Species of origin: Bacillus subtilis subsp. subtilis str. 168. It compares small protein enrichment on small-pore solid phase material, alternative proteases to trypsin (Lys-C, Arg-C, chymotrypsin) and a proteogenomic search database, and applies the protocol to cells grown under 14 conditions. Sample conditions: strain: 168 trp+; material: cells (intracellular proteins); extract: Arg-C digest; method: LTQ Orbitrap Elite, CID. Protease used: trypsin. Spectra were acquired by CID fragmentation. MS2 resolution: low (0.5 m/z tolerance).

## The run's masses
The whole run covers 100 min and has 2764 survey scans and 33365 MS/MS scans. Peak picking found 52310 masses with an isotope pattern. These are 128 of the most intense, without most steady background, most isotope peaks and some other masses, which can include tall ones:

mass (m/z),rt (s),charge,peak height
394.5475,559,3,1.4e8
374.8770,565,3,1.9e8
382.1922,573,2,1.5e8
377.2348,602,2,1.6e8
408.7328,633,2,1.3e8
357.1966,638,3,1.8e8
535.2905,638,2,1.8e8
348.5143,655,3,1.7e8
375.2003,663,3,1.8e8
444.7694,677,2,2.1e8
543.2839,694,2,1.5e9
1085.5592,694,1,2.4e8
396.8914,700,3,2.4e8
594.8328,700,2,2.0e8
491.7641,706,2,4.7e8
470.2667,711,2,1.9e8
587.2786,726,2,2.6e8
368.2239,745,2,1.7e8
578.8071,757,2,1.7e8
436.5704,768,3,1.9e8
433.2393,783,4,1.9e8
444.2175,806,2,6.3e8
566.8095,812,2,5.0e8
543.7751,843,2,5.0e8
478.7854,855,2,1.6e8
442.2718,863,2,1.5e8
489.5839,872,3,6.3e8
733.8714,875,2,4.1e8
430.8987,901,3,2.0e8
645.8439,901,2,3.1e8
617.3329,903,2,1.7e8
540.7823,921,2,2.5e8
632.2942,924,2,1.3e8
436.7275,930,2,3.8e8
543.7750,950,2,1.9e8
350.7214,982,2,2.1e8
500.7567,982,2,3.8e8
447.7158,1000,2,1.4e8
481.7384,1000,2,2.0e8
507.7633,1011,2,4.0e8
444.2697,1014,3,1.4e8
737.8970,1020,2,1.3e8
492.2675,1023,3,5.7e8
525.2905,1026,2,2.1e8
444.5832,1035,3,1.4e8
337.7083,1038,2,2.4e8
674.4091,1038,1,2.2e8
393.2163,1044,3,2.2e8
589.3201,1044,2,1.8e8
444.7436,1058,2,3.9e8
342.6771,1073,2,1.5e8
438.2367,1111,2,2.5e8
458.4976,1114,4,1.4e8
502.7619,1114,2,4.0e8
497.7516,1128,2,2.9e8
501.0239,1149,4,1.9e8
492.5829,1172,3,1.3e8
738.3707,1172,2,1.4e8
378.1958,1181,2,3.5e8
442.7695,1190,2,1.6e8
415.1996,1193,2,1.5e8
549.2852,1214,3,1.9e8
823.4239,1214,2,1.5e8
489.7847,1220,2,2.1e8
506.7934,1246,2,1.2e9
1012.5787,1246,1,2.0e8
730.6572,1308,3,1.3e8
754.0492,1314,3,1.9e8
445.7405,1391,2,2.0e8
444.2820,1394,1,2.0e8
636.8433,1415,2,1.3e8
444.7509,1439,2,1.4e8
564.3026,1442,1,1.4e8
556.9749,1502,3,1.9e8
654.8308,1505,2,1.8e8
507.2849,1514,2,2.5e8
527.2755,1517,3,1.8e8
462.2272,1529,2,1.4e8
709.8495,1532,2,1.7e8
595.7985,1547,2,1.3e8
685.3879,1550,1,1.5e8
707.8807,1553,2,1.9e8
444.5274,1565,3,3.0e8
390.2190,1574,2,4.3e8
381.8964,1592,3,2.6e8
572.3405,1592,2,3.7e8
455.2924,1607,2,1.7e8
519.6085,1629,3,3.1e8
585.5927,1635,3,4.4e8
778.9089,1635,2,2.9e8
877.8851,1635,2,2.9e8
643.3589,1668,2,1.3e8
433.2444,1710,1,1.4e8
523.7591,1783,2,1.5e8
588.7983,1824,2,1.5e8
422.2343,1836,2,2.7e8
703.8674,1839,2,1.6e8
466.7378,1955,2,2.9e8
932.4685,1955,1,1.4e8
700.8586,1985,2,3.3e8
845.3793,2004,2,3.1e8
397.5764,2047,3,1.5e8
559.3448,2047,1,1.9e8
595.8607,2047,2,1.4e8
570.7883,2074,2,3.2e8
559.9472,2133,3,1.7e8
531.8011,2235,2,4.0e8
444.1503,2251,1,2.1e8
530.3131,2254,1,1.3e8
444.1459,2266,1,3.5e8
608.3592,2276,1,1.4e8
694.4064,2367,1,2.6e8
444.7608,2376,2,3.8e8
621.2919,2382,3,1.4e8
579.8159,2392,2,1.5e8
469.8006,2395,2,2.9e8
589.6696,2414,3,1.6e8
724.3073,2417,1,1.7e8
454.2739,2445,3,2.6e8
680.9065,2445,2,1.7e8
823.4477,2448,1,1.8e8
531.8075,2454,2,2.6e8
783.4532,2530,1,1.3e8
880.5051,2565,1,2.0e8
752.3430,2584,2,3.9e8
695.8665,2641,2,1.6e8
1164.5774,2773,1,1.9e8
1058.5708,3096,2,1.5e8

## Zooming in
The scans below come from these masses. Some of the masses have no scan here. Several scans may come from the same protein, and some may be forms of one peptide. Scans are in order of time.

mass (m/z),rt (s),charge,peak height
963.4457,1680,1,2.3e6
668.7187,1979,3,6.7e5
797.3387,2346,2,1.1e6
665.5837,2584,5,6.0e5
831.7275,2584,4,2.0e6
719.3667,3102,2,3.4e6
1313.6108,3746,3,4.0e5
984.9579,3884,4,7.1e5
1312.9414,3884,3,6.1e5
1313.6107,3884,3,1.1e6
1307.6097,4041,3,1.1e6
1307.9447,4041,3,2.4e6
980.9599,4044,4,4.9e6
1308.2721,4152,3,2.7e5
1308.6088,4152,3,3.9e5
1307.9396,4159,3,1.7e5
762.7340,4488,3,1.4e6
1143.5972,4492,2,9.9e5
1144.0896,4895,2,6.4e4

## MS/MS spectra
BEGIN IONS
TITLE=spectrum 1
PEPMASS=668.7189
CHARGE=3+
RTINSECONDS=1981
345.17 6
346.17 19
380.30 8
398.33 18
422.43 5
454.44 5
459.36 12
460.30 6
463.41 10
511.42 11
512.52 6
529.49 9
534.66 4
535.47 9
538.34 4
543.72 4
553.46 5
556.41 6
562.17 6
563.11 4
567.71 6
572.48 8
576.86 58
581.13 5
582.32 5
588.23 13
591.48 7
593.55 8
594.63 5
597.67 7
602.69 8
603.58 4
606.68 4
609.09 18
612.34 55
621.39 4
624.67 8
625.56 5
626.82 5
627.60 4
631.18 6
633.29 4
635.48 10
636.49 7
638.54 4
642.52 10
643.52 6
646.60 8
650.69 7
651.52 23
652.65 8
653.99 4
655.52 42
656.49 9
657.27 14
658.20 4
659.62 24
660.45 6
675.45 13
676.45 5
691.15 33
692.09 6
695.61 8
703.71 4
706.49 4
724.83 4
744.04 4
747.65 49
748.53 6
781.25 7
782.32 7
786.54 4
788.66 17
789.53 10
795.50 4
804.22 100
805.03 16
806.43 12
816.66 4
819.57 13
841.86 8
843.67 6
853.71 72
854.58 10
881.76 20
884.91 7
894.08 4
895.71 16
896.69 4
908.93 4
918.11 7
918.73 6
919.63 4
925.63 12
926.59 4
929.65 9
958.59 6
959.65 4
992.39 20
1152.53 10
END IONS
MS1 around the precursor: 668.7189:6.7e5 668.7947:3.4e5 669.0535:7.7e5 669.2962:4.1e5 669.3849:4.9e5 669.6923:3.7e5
Candidate peptides:
1) GIKVIIAGAGGAAHLPGMTAAK: almost certain
Identified fragments: y18 2+ (804.22); y19 2+ (853.71); y20 3+ (612.34); y17 2+ (747.65); y15 2+ (655.52); y16 2+ (691.15); b14 2+ (609.09); b4 (398.33); y8 (788.66); y7 (675.45); y9 (925.63); b5 (511.42); y9 2+ (463.41); y8 M+1 (789.53); b21 2+ (929.65); b6 (624.67); b4-H2O (380.30); b7 (695.61); y13 2+ (591.48); y7 M+1 (676.45); y9 M+1 (926.59); b20 2+ (894.08)

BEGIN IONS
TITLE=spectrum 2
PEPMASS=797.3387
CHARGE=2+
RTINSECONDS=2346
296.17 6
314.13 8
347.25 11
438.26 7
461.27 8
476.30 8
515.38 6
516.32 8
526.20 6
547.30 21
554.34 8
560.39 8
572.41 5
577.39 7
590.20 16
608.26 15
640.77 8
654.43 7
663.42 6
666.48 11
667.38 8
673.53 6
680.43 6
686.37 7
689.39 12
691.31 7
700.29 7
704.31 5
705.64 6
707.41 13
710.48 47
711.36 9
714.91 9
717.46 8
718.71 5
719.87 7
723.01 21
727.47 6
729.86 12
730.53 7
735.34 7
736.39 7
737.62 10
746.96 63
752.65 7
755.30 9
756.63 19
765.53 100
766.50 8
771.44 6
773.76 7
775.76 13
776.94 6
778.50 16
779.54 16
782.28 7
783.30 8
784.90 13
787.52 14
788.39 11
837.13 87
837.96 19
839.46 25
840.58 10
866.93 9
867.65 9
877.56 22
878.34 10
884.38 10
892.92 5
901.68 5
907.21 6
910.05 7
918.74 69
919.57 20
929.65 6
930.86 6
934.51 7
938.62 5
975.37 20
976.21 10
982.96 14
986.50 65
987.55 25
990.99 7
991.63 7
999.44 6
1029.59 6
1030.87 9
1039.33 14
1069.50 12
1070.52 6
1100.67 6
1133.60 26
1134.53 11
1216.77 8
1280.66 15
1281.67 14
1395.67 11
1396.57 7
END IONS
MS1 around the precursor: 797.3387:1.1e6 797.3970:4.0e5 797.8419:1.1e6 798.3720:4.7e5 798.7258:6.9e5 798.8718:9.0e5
Candidate peptides:
1) TPDFM(ox)FEYAETAR: almost certain
Identified fragments: y8 (986.50); y12 2+ (746.96); y6 (710.48); y9 (1133.60); y7 (839.46); y8 M+1 (987.55); y5 (547.30); b5-H2O (590.20); b5 (608.26); y10 (1280.66); y10 M+1 (1281.67); y9 M+1 (1134.53); y11 (1395.67); y3 (347.25); y7 M+1 (840.58); b7 (884.38); y6 M+1 (711.36); b6 (755.30); y4 (476.30); b3 (314.13); b4 (461.27); y11 M+1 (1396.57); b3-H2O (296.17); b8-H2O (1029.59)

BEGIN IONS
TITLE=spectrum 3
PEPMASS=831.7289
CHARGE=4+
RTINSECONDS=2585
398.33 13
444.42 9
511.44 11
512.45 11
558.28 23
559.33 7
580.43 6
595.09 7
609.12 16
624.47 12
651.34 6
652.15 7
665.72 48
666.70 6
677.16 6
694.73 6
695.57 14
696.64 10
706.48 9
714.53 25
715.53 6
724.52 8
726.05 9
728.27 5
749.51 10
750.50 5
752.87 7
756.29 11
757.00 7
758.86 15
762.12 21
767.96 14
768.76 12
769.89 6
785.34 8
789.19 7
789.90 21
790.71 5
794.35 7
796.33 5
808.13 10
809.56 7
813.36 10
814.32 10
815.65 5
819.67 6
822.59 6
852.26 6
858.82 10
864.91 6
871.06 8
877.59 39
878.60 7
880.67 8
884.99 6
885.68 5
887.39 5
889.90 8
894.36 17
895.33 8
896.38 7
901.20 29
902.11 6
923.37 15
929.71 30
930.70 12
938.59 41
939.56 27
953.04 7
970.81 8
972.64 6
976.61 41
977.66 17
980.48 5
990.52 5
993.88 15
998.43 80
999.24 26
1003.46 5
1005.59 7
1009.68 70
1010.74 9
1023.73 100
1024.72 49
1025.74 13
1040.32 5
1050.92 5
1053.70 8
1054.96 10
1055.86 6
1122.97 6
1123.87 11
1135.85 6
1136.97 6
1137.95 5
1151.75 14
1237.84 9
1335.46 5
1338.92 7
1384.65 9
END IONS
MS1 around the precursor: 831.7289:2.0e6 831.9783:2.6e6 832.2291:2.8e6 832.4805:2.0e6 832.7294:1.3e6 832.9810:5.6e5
Relative to scan 1, this peptide measures about 1319.75 Da heavier. Recurring here: that scan's b4, b5, b6, b7, b14 2+, b20 2+ and b21 2+.
Candidate peptides:
1) GIKVIIAGAGGAAHLPGMTAAKTTLPVIGVPVQSK: almost certain
Identified fragments: y10 (1023.73); y20 2+ (998.43); y32 3+ (1009.68); y10 M+1 (1024.72); b15 2+ (665.72); y30 3+ (938.59); y31 3+ (976.61); y28 3+ (877.59); b21 2+ (929.71); y29 3+ (901.20); y7 (714.53); y5 (558.28); b20 2+ (894.36); b14 2+ (609.12); b22 2+ (993.88); b7 (695.57); b4 (398.33); b6 (624.47); y10 2+ (512.45); b5 (511.44); b19 2+ (858.82); y21 2+ (1054.96); y22 3+ (749.51); b18 2+ (808.13); y4-NH3 (444.42); y12 (1237.84); b10 (880.67); y5 M+1 (559.33); y13 (1338.92); y7 M+1 (715.53); y11 (1136.97); y11 M+1 (1137.95)

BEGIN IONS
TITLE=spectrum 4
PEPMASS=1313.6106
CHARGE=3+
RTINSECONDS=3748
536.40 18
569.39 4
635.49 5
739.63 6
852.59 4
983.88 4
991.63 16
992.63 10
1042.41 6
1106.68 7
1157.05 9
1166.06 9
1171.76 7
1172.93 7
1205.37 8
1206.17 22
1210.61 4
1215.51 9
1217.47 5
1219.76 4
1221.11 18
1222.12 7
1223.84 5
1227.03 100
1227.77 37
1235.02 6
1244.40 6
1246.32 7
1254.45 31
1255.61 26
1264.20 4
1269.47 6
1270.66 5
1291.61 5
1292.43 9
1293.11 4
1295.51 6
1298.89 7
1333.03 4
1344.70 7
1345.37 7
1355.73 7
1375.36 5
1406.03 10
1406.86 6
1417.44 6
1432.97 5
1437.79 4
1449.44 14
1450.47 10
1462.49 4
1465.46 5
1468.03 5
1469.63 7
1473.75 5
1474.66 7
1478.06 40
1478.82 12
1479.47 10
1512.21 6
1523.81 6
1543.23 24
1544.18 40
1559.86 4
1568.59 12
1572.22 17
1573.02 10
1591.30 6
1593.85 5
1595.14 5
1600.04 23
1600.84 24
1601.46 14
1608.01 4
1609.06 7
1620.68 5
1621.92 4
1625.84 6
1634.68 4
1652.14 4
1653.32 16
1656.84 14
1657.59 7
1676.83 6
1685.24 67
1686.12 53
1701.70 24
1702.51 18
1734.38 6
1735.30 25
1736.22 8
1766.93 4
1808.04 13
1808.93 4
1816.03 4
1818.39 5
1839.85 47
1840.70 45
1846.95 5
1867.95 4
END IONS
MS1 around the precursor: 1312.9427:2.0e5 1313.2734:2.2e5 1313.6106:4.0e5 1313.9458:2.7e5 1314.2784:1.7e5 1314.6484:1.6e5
Candidate peptides:
1) MQPLVGIIMGSTSDWETM(ox)KHAC(cam)DILDELN(deam)VPYEK isolated at M+1: highly likely
Identified fragments: y32 3+ (1227.03); y29 2+ (1685.24); y32 2+ (1839.85); y25 2+ (1478.06); y20 2+ (1254.45); y30 2+ (1735.30); b30 2+ (1701.70); y27 2+ (1600.04); y4 (536.40); y28 2+ (1656.84); y24 2+ (1449.44); y23 2+ (1406.03); y22 2+ (1355.73); y5 (635.49); b26 2+ (1473.75); b17 (1846.95); b12-H2O (1210.61); b8 (852.59); b5 (569.39)

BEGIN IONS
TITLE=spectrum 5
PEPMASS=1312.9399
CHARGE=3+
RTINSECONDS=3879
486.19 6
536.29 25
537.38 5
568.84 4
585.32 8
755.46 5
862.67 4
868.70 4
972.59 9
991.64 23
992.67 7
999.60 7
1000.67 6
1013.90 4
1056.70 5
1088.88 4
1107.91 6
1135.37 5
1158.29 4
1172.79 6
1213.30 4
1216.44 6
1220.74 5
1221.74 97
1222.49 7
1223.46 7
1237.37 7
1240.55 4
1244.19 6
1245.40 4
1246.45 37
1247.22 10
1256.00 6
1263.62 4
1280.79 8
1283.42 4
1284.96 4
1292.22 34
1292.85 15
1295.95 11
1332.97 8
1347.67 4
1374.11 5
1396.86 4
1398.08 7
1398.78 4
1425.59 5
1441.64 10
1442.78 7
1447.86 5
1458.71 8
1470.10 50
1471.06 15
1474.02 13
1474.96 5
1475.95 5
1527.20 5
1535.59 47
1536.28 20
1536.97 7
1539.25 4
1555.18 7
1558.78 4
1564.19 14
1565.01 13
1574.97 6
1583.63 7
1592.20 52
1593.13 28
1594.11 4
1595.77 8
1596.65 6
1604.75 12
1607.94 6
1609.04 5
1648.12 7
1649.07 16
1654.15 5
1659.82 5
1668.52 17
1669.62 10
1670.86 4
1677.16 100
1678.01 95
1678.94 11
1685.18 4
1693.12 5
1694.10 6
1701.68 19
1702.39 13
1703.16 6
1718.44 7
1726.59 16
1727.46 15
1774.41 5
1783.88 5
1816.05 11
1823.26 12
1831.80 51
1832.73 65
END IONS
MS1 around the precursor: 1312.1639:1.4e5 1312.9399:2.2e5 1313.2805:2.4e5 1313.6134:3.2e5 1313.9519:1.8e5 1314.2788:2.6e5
Candidate peptides:
1) M(ox)QPLVGIIMGSTSDWETMKHAC(cam)DILDELNVPYEK: almost certain
Identified fragments: y29 2+ (1677.16); y27 2+ (1592.20); y32 2+ or b32 2+ (1831.80); y25 2+ (1470.10); y26 2+ (1535.59); y20 2+ (1246.45); y4 (536.29); y8 (991.64); b30 2+ (1701.68); y30 2+ (1726.59); b26 2+ (1474.02); a15 (1604.75); y15 (1816.05); y24 2+ (1441.64); y16 2+ (972.59); y11 (1332.97); b5 (585.32); b9 (999.60); y8 M+1 (992.67); y13 (1607.94); b4 (486.19); b9 M+1 (1000.67); y4 M+1 (537.38); y13 M+1 (1609.04); b7 (755.46); y12 (1447.86); b10 (1056.70)

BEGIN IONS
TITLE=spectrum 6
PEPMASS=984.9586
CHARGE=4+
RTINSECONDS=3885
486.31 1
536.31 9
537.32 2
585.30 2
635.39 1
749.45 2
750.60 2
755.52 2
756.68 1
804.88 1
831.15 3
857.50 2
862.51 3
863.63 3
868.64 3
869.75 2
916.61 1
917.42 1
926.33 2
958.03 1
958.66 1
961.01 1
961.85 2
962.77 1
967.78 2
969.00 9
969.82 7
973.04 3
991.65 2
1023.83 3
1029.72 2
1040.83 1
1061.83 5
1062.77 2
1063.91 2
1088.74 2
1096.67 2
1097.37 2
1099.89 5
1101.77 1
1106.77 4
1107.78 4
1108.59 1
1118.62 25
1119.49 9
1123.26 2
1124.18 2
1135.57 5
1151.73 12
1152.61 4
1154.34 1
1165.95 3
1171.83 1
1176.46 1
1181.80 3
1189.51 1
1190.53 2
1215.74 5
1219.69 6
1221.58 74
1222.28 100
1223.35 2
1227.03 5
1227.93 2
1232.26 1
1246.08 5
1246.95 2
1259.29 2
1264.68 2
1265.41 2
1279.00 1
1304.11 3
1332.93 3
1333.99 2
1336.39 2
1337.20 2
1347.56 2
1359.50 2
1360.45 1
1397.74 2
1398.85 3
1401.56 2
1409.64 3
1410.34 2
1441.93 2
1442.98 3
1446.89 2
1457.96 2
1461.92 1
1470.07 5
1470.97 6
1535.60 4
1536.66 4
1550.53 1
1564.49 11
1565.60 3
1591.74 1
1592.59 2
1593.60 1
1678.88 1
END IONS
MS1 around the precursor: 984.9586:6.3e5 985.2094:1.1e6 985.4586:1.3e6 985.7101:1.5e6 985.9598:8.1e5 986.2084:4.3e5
The same neutral mass as scan 5, at another charge and at about the same time. Recurring here: scan 5's b5, y4 and y11.
Candidate peptides:
1) M(ox)QPLVGIIMGSTSDWETMKHAC(cam)DILDELNVPYEK: almost certain
Identified fragments: y32 3+ or b32 3+ (1221.58); y29 3+ (1118.62); y4 (536.31); y10 (1219.69); y9 (1106.77); y9 M+1 (1107.78); y11 (1332.93); y7 (862.51); b8 (868.64); y23 2+ (1397.74); b5 (585.30); y11 M+1 (1333.99); y4 M+1 (537.32)

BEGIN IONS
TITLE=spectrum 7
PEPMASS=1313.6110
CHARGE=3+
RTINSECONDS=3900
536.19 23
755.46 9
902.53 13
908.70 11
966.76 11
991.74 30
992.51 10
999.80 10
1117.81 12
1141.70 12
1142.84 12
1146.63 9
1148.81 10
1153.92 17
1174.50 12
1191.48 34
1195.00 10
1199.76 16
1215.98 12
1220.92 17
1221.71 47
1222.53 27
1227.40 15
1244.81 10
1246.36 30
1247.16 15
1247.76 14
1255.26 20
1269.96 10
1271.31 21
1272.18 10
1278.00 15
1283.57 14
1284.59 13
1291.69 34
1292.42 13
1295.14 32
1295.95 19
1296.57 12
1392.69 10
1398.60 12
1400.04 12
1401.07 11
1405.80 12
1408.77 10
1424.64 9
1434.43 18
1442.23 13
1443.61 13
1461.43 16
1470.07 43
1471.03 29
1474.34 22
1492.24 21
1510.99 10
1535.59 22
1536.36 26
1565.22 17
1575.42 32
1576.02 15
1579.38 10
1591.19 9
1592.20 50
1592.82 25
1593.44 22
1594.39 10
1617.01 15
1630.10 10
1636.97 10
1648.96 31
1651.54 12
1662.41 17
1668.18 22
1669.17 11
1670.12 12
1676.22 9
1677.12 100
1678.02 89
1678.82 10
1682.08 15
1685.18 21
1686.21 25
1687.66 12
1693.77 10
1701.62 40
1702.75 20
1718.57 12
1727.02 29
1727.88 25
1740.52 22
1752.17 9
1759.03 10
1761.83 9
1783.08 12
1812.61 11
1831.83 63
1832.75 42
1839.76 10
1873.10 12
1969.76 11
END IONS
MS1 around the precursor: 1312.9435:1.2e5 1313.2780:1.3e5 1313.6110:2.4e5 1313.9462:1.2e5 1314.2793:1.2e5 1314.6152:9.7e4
Candidate peptides:
1) M(ox)QPLVGIIMGSTSDWETMKHAC(cam)DILDELN(deam)VPYEK isolated at M+1: highly likely
Identified fragments: y29 2+ (1677.12); y32 2+ or b32 2+ (1831.83); y27 2+ (1592.20); y32 3+ or b32 3+ (1221.71); y25 2+ (1470.07); b30 2+ (1701.62); y28 2+ (1648.96); y30 2+ (1727.02); y4 (536.19); y26 2+ (1535.59); y19 2+ (1153.92); y23 2+ (1398.60); b16 (1761.83); b7 (755.46)

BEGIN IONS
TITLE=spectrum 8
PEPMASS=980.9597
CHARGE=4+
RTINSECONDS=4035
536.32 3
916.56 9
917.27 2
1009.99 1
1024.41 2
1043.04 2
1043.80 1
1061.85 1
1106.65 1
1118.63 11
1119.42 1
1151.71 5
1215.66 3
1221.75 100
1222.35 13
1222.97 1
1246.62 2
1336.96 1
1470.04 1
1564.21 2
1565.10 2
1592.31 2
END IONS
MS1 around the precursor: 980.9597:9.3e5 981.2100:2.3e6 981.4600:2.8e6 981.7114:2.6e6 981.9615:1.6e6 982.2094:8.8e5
Candidate peptides:
1) MQPLVGIIMGSTSDWETMKHAC(cam)DILDELNVPYEK: about even
Identified fragments: y32 3+ (1221.75); y29 3+ (1118.63); y30 3+ (1151.71); y4 (536.32)

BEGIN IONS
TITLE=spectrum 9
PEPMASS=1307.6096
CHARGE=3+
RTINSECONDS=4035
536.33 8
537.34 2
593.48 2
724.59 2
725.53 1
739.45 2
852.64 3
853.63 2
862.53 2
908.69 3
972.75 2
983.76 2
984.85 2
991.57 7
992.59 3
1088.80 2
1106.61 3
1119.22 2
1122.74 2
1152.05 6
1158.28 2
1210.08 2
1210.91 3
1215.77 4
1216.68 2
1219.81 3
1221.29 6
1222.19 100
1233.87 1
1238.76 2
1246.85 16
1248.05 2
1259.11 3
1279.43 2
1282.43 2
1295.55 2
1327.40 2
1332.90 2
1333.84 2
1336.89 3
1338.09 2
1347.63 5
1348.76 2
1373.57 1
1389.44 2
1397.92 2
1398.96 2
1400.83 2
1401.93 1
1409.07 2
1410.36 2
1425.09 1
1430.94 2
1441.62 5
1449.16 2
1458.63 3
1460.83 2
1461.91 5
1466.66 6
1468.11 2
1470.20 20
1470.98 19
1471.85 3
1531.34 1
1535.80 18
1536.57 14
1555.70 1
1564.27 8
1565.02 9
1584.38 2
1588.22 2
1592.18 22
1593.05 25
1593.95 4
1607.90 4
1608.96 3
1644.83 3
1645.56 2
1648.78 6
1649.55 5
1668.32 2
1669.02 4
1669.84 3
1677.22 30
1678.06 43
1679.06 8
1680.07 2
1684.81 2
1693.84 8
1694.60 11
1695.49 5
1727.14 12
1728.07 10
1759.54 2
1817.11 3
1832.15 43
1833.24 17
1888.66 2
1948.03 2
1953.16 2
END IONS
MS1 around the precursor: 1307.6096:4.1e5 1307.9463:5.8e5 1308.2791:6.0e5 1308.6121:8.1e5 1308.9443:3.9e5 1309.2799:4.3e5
Compared with scan 5, this peptide measures about 15.99 Da lighter. Recurring here: that scan's y4, y8, y11, y13, y27 2+ and y29 2+. Moved by the same mass: that scan's b7 to 739.45, b9 to 983.76.
Candidate peptides:
1) MQPLVGIIMGSTSDWETMKHAC(cam)DILDELNVPYEK: almost certain
Identified fragments: y29 2+ (1677.22); y27 2+ (1592.18); y4 (536.33); y8 (991.57); y13 (1607.90); y8 M+1 (992.59); b8 (852.64); y15 2+ (908.69); y10 (1219.81); y9 (1106.61); y13 M+1 (1608.96); b9 (983.76); b7 (739.45); y23 2+ (1397.92); y11 (1332.90); y4 M+1 (537.34); b9 M+1 (984.85); y11 M+1 (1333.84); b8 M+1 (853.63)

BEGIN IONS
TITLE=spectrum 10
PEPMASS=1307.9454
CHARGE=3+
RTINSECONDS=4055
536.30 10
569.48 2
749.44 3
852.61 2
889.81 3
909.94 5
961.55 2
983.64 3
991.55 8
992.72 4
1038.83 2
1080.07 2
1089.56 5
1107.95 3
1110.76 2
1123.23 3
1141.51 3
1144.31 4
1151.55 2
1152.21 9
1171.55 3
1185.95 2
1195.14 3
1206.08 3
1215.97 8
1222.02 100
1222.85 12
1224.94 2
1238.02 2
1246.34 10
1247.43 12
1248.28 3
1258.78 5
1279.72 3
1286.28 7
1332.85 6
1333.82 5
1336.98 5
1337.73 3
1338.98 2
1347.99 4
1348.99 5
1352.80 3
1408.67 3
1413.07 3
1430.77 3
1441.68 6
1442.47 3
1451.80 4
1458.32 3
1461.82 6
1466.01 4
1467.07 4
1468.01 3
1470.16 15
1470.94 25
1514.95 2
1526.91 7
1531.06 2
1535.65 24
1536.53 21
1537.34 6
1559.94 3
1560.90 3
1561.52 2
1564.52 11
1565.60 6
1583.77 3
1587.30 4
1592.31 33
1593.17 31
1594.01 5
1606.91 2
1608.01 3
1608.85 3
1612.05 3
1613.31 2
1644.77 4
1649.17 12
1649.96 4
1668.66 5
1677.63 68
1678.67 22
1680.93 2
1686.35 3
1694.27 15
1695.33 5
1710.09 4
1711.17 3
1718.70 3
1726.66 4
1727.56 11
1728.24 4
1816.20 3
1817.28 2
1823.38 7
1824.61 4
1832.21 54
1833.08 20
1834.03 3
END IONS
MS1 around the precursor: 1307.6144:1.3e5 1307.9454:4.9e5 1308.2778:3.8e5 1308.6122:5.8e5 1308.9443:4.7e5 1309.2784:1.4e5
Candidate peptides: none found

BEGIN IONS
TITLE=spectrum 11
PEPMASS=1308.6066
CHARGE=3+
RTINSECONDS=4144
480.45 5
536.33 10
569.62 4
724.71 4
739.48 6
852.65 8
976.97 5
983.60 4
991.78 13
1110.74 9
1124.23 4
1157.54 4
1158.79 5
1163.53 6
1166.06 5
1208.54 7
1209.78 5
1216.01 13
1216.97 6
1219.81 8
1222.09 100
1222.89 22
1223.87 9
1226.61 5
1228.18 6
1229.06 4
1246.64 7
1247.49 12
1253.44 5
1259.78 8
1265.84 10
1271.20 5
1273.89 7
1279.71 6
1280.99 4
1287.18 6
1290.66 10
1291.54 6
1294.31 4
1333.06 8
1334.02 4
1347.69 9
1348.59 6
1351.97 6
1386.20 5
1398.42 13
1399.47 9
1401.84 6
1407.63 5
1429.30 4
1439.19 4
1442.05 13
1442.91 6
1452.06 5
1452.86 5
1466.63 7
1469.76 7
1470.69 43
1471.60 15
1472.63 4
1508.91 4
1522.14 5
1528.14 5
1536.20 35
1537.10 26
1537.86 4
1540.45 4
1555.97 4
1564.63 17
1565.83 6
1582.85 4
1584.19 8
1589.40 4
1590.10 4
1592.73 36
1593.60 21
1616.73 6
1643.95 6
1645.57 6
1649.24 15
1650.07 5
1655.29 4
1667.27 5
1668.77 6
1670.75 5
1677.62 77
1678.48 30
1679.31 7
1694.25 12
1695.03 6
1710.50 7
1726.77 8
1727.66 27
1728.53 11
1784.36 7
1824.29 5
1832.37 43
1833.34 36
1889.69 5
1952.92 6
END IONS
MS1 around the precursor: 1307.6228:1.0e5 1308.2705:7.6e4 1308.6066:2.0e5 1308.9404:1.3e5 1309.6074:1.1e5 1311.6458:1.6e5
Candidate peptides:
1) MQPLVGIIMGSTSDWETMKHAC(cam)DILDELN(deam)VPYEK isolated at M+2: more likely than not
Identified fragments: y29 2+ (1677.62); y32 2+ (1832.37); b16-H2O (1727.66); y28 2+ (1649.24); y24 2+ (1442.05); y23 2+ (1398.42); b30 2+ (1694.25); b16-H2O M+1 (1728.53); y4 (536.33); y22 2+ (1347.69); b8 (852.65); y30 2+ (1726.77); y20 2+ (1246.64); b7 (739.48); b15 (1616.73); b21 2+ (1157.54); b9 (983.60)

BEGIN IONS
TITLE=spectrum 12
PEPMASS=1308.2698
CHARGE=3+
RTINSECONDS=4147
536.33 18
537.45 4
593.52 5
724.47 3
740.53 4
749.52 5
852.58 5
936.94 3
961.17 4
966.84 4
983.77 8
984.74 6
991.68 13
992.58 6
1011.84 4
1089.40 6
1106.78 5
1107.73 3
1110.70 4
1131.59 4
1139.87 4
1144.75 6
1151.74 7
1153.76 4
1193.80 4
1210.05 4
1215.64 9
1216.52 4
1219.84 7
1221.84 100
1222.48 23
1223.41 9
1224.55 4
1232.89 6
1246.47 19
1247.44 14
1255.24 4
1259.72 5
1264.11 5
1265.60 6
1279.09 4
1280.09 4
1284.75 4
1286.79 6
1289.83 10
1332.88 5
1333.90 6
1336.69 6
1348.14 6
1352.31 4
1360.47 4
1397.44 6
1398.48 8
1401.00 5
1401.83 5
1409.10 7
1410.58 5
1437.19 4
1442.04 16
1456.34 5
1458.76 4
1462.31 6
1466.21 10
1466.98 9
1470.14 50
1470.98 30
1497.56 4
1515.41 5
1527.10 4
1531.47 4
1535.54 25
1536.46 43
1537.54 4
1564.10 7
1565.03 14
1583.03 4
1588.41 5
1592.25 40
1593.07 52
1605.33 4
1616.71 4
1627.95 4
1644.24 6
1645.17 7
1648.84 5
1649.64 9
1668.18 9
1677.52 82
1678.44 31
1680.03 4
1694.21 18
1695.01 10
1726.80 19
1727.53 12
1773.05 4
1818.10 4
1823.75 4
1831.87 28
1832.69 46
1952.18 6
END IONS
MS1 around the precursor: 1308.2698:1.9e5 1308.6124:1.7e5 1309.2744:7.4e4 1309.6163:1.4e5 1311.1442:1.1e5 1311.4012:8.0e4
Candidate peptides:
1) MQPLVGIIMGSTSDWETMKHAC(cam)DILDELN(deam)VPYEK isolated at M+1: more likely than not
2) MQ(deam)PLVGIIMGSTSDWETMKHAC(cam)DILDELN(deam)VPYEK: less likely
The extra dalton could be deamidation or an isotope peak.
Identified fragments (best match): y32 3+ (1221.84); y29 2+ (1677.52); y25 2+ (1470.14); y27 2+ (1592.25); y32 2+ (1831.87); y26 2+ (1535.54); y20 2+ (1246.47); y30 2+ (1726.80); b30 2+ (1694.21); y4 (536.33); y24 2+ (1442.04); y29-H2O 2+ (1668.18); b29 2+ (1644.24); y28 2+ (1648.84); b8 (852.58); y19 2+ (1153.76); b15 (1616.71); y4 M+1 (537.45)

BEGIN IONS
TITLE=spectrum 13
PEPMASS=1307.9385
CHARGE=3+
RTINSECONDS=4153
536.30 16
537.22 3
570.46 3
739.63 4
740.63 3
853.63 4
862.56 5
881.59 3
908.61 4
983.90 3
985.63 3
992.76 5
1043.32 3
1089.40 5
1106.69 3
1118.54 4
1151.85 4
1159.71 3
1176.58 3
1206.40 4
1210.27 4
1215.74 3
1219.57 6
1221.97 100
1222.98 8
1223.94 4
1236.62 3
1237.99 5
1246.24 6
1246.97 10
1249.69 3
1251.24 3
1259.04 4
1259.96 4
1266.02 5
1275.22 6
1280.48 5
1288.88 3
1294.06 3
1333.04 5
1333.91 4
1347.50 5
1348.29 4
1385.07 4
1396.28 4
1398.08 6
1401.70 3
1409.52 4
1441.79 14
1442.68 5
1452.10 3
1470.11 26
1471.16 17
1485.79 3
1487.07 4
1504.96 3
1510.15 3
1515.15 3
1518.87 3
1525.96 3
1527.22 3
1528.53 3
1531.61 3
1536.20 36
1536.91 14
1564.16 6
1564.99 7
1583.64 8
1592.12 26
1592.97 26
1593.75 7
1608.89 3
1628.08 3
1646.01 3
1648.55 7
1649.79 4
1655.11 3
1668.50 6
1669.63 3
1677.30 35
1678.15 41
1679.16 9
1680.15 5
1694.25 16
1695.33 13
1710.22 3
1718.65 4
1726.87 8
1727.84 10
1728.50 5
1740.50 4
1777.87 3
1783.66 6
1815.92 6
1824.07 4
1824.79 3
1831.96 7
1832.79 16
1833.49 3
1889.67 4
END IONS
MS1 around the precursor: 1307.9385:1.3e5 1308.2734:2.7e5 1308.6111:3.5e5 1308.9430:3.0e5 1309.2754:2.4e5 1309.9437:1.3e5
Candidate peptides: none found

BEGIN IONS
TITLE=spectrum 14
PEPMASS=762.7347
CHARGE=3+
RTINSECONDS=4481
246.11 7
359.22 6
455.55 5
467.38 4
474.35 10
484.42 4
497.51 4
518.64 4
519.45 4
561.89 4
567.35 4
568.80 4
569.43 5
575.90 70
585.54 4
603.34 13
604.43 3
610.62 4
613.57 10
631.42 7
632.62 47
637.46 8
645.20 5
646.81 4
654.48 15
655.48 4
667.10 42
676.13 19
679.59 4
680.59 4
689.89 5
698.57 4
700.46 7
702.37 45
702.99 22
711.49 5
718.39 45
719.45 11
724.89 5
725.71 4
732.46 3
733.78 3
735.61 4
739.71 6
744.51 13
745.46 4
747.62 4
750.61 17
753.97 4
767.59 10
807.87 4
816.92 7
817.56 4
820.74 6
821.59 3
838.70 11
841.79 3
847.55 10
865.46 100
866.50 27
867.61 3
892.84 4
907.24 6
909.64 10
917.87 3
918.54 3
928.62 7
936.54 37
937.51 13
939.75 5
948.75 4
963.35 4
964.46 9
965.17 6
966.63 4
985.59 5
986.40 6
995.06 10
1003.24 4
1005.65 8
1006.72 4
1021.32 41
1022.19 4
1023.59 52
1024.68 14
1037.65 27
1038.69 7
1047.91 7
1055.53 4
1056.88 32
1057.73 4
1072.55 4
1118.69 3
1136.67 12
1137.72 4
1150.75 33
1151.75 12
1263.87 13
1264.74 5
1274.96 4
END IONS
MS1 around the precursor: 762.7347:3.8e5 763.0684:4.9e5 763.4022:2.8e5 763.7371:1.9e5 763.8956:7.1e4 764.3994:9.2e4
Candidate peptides:
1) AGAVNAGLLAAQILSAFDEDLAR: almost certain
Identified fragments: y7 (865.46); b13 2+ (575.90); y9 (1023.59); b14 2+ (632.62); b16-H2O 2+ (702.37); y6 (718.39); b15-H2O 2+ (667.10); b21 2+ (1021.32); y8 (936.54); b13 (1150.75); b22 2+ (1056.88); y7 M+1 (866.50); b12 (1037.65); b15 2+ (676.13); b9-NH3 (750.61); b8 (654.48); y9 M+1 (1024.68); b14 (1263.87); y5 (603.34); y10 (1136.67); b13 M+1 (1151.75); b10 (838.70); y6 M+1 (719.45); y7-H2O (847.55); b11 (909.64); y4 (474.35); b9 (767.59); b20 2+ (964.46); b8-NH3 (637.46); y6-H2O (700.46); b12 M+1 (1038.69); b16 2+ (711.49); b14 M+1 (1264.74); b6 (484.42); b8 M+1 (655.48); y10 M+1 (1137.72); y8-H2O (918.54); y5 M+1 (604.43)

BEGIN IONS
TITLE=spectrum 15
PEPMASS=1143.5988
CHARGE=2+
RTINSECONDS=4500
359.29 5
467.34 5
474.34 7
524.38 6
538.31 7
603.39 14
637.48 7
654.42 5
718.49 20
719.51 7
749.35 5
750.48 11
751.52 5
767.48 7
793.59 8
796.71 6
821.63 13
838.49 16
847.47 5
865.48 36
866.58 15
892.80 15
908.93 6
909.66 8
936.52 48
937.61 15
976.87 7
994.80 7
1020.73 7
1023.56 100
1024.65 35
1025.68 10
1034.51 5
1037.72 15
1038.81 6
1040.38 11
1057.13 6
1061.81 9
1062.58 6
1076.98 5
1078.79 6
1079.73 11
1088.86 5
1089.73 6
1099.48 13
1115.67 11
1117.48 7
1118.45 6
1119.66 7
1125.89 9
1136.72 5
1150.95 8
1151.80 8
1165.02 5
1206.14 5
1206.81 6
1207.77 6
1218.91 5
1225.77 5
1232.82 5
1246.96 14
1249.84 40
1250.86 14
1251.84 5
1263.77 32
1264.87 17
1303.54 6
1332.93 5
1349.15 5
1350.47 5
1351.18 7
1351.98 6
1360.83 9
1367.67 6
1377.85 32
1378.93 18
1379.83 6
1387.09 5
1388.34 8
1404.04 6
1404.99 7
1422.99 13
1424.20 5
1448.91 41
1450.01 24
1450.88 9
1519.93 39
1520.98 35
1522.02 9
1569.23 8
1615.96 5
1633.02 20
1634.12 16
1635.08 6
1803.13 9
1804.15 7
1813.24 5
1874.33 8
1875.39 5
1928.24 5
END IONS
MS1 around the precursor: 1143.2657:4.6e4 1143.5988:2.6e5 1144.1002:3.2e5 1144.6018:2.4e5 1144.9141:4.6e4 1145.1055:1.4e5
Same neutral mass as scan 14, in a different charge state and at about the same time. Shared peaks include scan 14's b14, y4, y5, y6, y7, y8, y9 and y10.
Candidate peptides:
1) AGAVNAGLLAAQILSAFDEDLAR: almost certain
Identified fragments: y9 (1023.56); y8 (936.52); y13 (1448.91); y11 (1249.84); y14 (1519.93); y7 (865.48); y9 M+1 (1024.65); y14 M+1 (1520.98); b14 (1263.77); y12 (1377.85); y13 M+1 (1450.01); y6 (718.49); y15 (1633.02); y12 M+1 (1378.93); b14 M+1 (1264.87); b10 (838.49); y15 M+1 (1634.12); y7 M+1 (866.58); b12 (1037.72); y8 M+1 (937.61); y11 M+1 (1250.86); y5 (603.39); b10-NH3 (821.63); b9-NH3 (750.48); y21 2+ (1079.73); y12-NH3 (1360.83); y17 (1803.13); b11 (909.66); y10-NH3 (1119.66); b12-NH3 (1020.73); b9 (767.48); y6 M+1 (719.51); y4 (474.34); y17 M+1 (1804.15); b8-NH3 (637.48); y19 2+ (994.80); b16-NH3 (1404.99); b12 M+1 (1038.81); b16-H2O (1404.04); b7-NH3 (524.38); y11-NH3 (1232.82); b9-NH3 M+1 (751.52); b8 (654.42); y3 (359.29); b20 (1928.24); b6-NH3 (467.34); b15-H2O (1332.93); y7-H2O (847.47); y10 (1136.72); y15-NH3 (1615.96)

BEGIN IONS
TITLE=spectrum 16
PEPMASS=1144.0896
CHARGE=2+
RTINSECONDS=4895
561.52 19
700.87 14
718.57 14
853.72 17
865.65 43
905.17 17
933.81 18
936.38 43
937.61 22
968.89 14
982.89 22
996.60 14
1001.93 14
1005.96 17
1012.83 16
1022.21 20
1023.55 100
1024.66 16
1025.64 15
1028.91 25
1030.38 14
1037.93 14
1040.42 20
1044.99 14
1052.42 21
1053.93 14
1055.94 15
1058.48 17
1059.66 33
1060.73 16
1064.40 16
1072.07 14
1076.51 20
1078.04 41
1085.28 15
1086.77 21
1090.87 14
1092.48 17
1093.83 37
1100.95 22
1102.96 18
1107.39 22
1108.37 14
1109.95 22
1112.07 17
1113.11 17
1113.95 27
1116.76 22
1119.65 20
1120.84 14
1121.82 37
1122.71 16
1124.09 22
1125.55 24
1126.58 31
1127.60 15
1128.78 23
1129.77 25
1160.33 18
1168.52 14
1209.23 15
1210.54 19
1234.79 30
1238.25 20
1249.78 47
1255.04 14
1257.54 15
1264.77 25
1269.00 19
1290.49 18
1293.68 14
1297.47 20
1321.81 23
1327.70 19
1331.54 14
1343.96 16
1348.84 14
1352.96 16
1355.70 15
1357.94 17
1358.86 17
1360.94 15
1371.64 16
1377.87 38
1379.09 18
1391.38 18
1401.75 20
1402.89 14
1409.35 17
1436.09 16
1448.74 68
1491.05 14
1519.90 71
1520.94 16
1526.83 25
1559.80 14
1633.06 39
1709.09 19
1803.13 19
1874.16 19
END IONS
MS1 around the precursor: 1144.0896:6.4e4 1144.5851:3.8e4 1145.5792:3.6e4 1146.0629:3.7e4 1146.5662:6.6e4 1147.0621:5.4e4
Candidate peptides:
1) AGAVN(deam)AGLLAAQILSAFDEDLAR: less likely
2) AGAVNAGLLAAQILSAFDEDLAR isolated at M+1: less likely
Identified fragments (best match): y9 (1023.55); y14 (1519.90); y13 (1448.74); y11 (1249.78); y7 (865.65); y8 (936.38); y15 (1633.06); y12 (1377.87); b14 (1264.77); y10-NH3 (1119.65); y18 (1874.16); y17 (1803.13); y14 M+1 (1520.94); y9 M+1 (1024.66); y6 (718.57); y10-NH3 M+1 (1120.84)

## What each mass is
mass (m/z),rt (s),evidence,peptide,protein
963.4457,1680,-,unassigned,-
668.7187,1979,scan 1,GIKVIIAGAGGAAHLPGMTAAK,purE
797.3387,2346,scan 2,TPDFM(ox)FEYAETAR,purE
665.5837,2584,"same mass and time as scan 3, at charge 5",GIKVIIAGAGGAAHLPGMTAAKTTLPVIGVPVQSK,purE
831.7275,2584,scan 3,GIKVIIAGAGGAAHLPGMTAAKTTLPVIGVPVQSK,purE
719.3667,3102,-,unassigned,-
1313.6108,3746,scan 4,MQPLVGIIMGSTSDWETM(ox)KHAC(cam)DILDELN(deam)VPYEK isolated at M+1,purE
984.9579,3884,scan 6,M(ox)QPLVGIIMGSTSDWETMKHAC(cam)DILDELNVPYEK,purE
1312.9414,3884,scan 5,M(ox)QPLVGIIMGSTSDWETMKHAC(cam)DILDELNVPYEK,purE
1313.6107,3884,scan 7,M(ox)QPLVGIIMGSTSDWETMKHAC(cam)DILDELN(deam)VPYEK isolated at M+1,purE
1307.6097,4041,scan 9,MQPLVGIIMGSTSDWETMKHAC(cam)DILDELNVPYEK,purE
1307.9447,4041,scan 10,unassigned,-
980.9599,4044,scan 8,MQPLVGIIMGSTSDWETMKHAC(cam)DILDELNVPYEK (uncertain),"purE, if the peptide is right"
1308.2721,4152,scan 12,MQPLVGIIMGSTSDWETMKHAC(cam)DILDELN(deam)VPYEK isolated at M+1 (uncertain),purE
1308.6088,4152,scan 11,MQPLVGIIMGSTSDWETMKHAC(cam)DILDELN(deam)VPYEK isolated at M+2 (uncertain),"purE, if the peptide is right"
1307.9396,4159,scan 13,unassigned,-
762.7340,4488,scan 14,AGAVNAGLLAAQILSAFDEDLAR,purE
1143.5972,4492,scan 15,AGAVNAGLLAAQILSAFDEDLAR,purE
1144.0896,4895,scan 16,AGAVN(deam)AGLLAAQILSAFDEDLAR (only a guess),"purE, if the peptide is right"

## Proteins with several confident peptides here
- Scans 1, 2, 3, 4, 5, 6, 7, 9, 12, 14 and 15: 5 peptides of N5-carboxyaminoimidazole ribonucleotide mutase (purE, P12044). These scans cover residues 1-34, 42-54, 57-91 and 119-141 of its 162 residues. Scans 8, 11 and 16 may belong here too.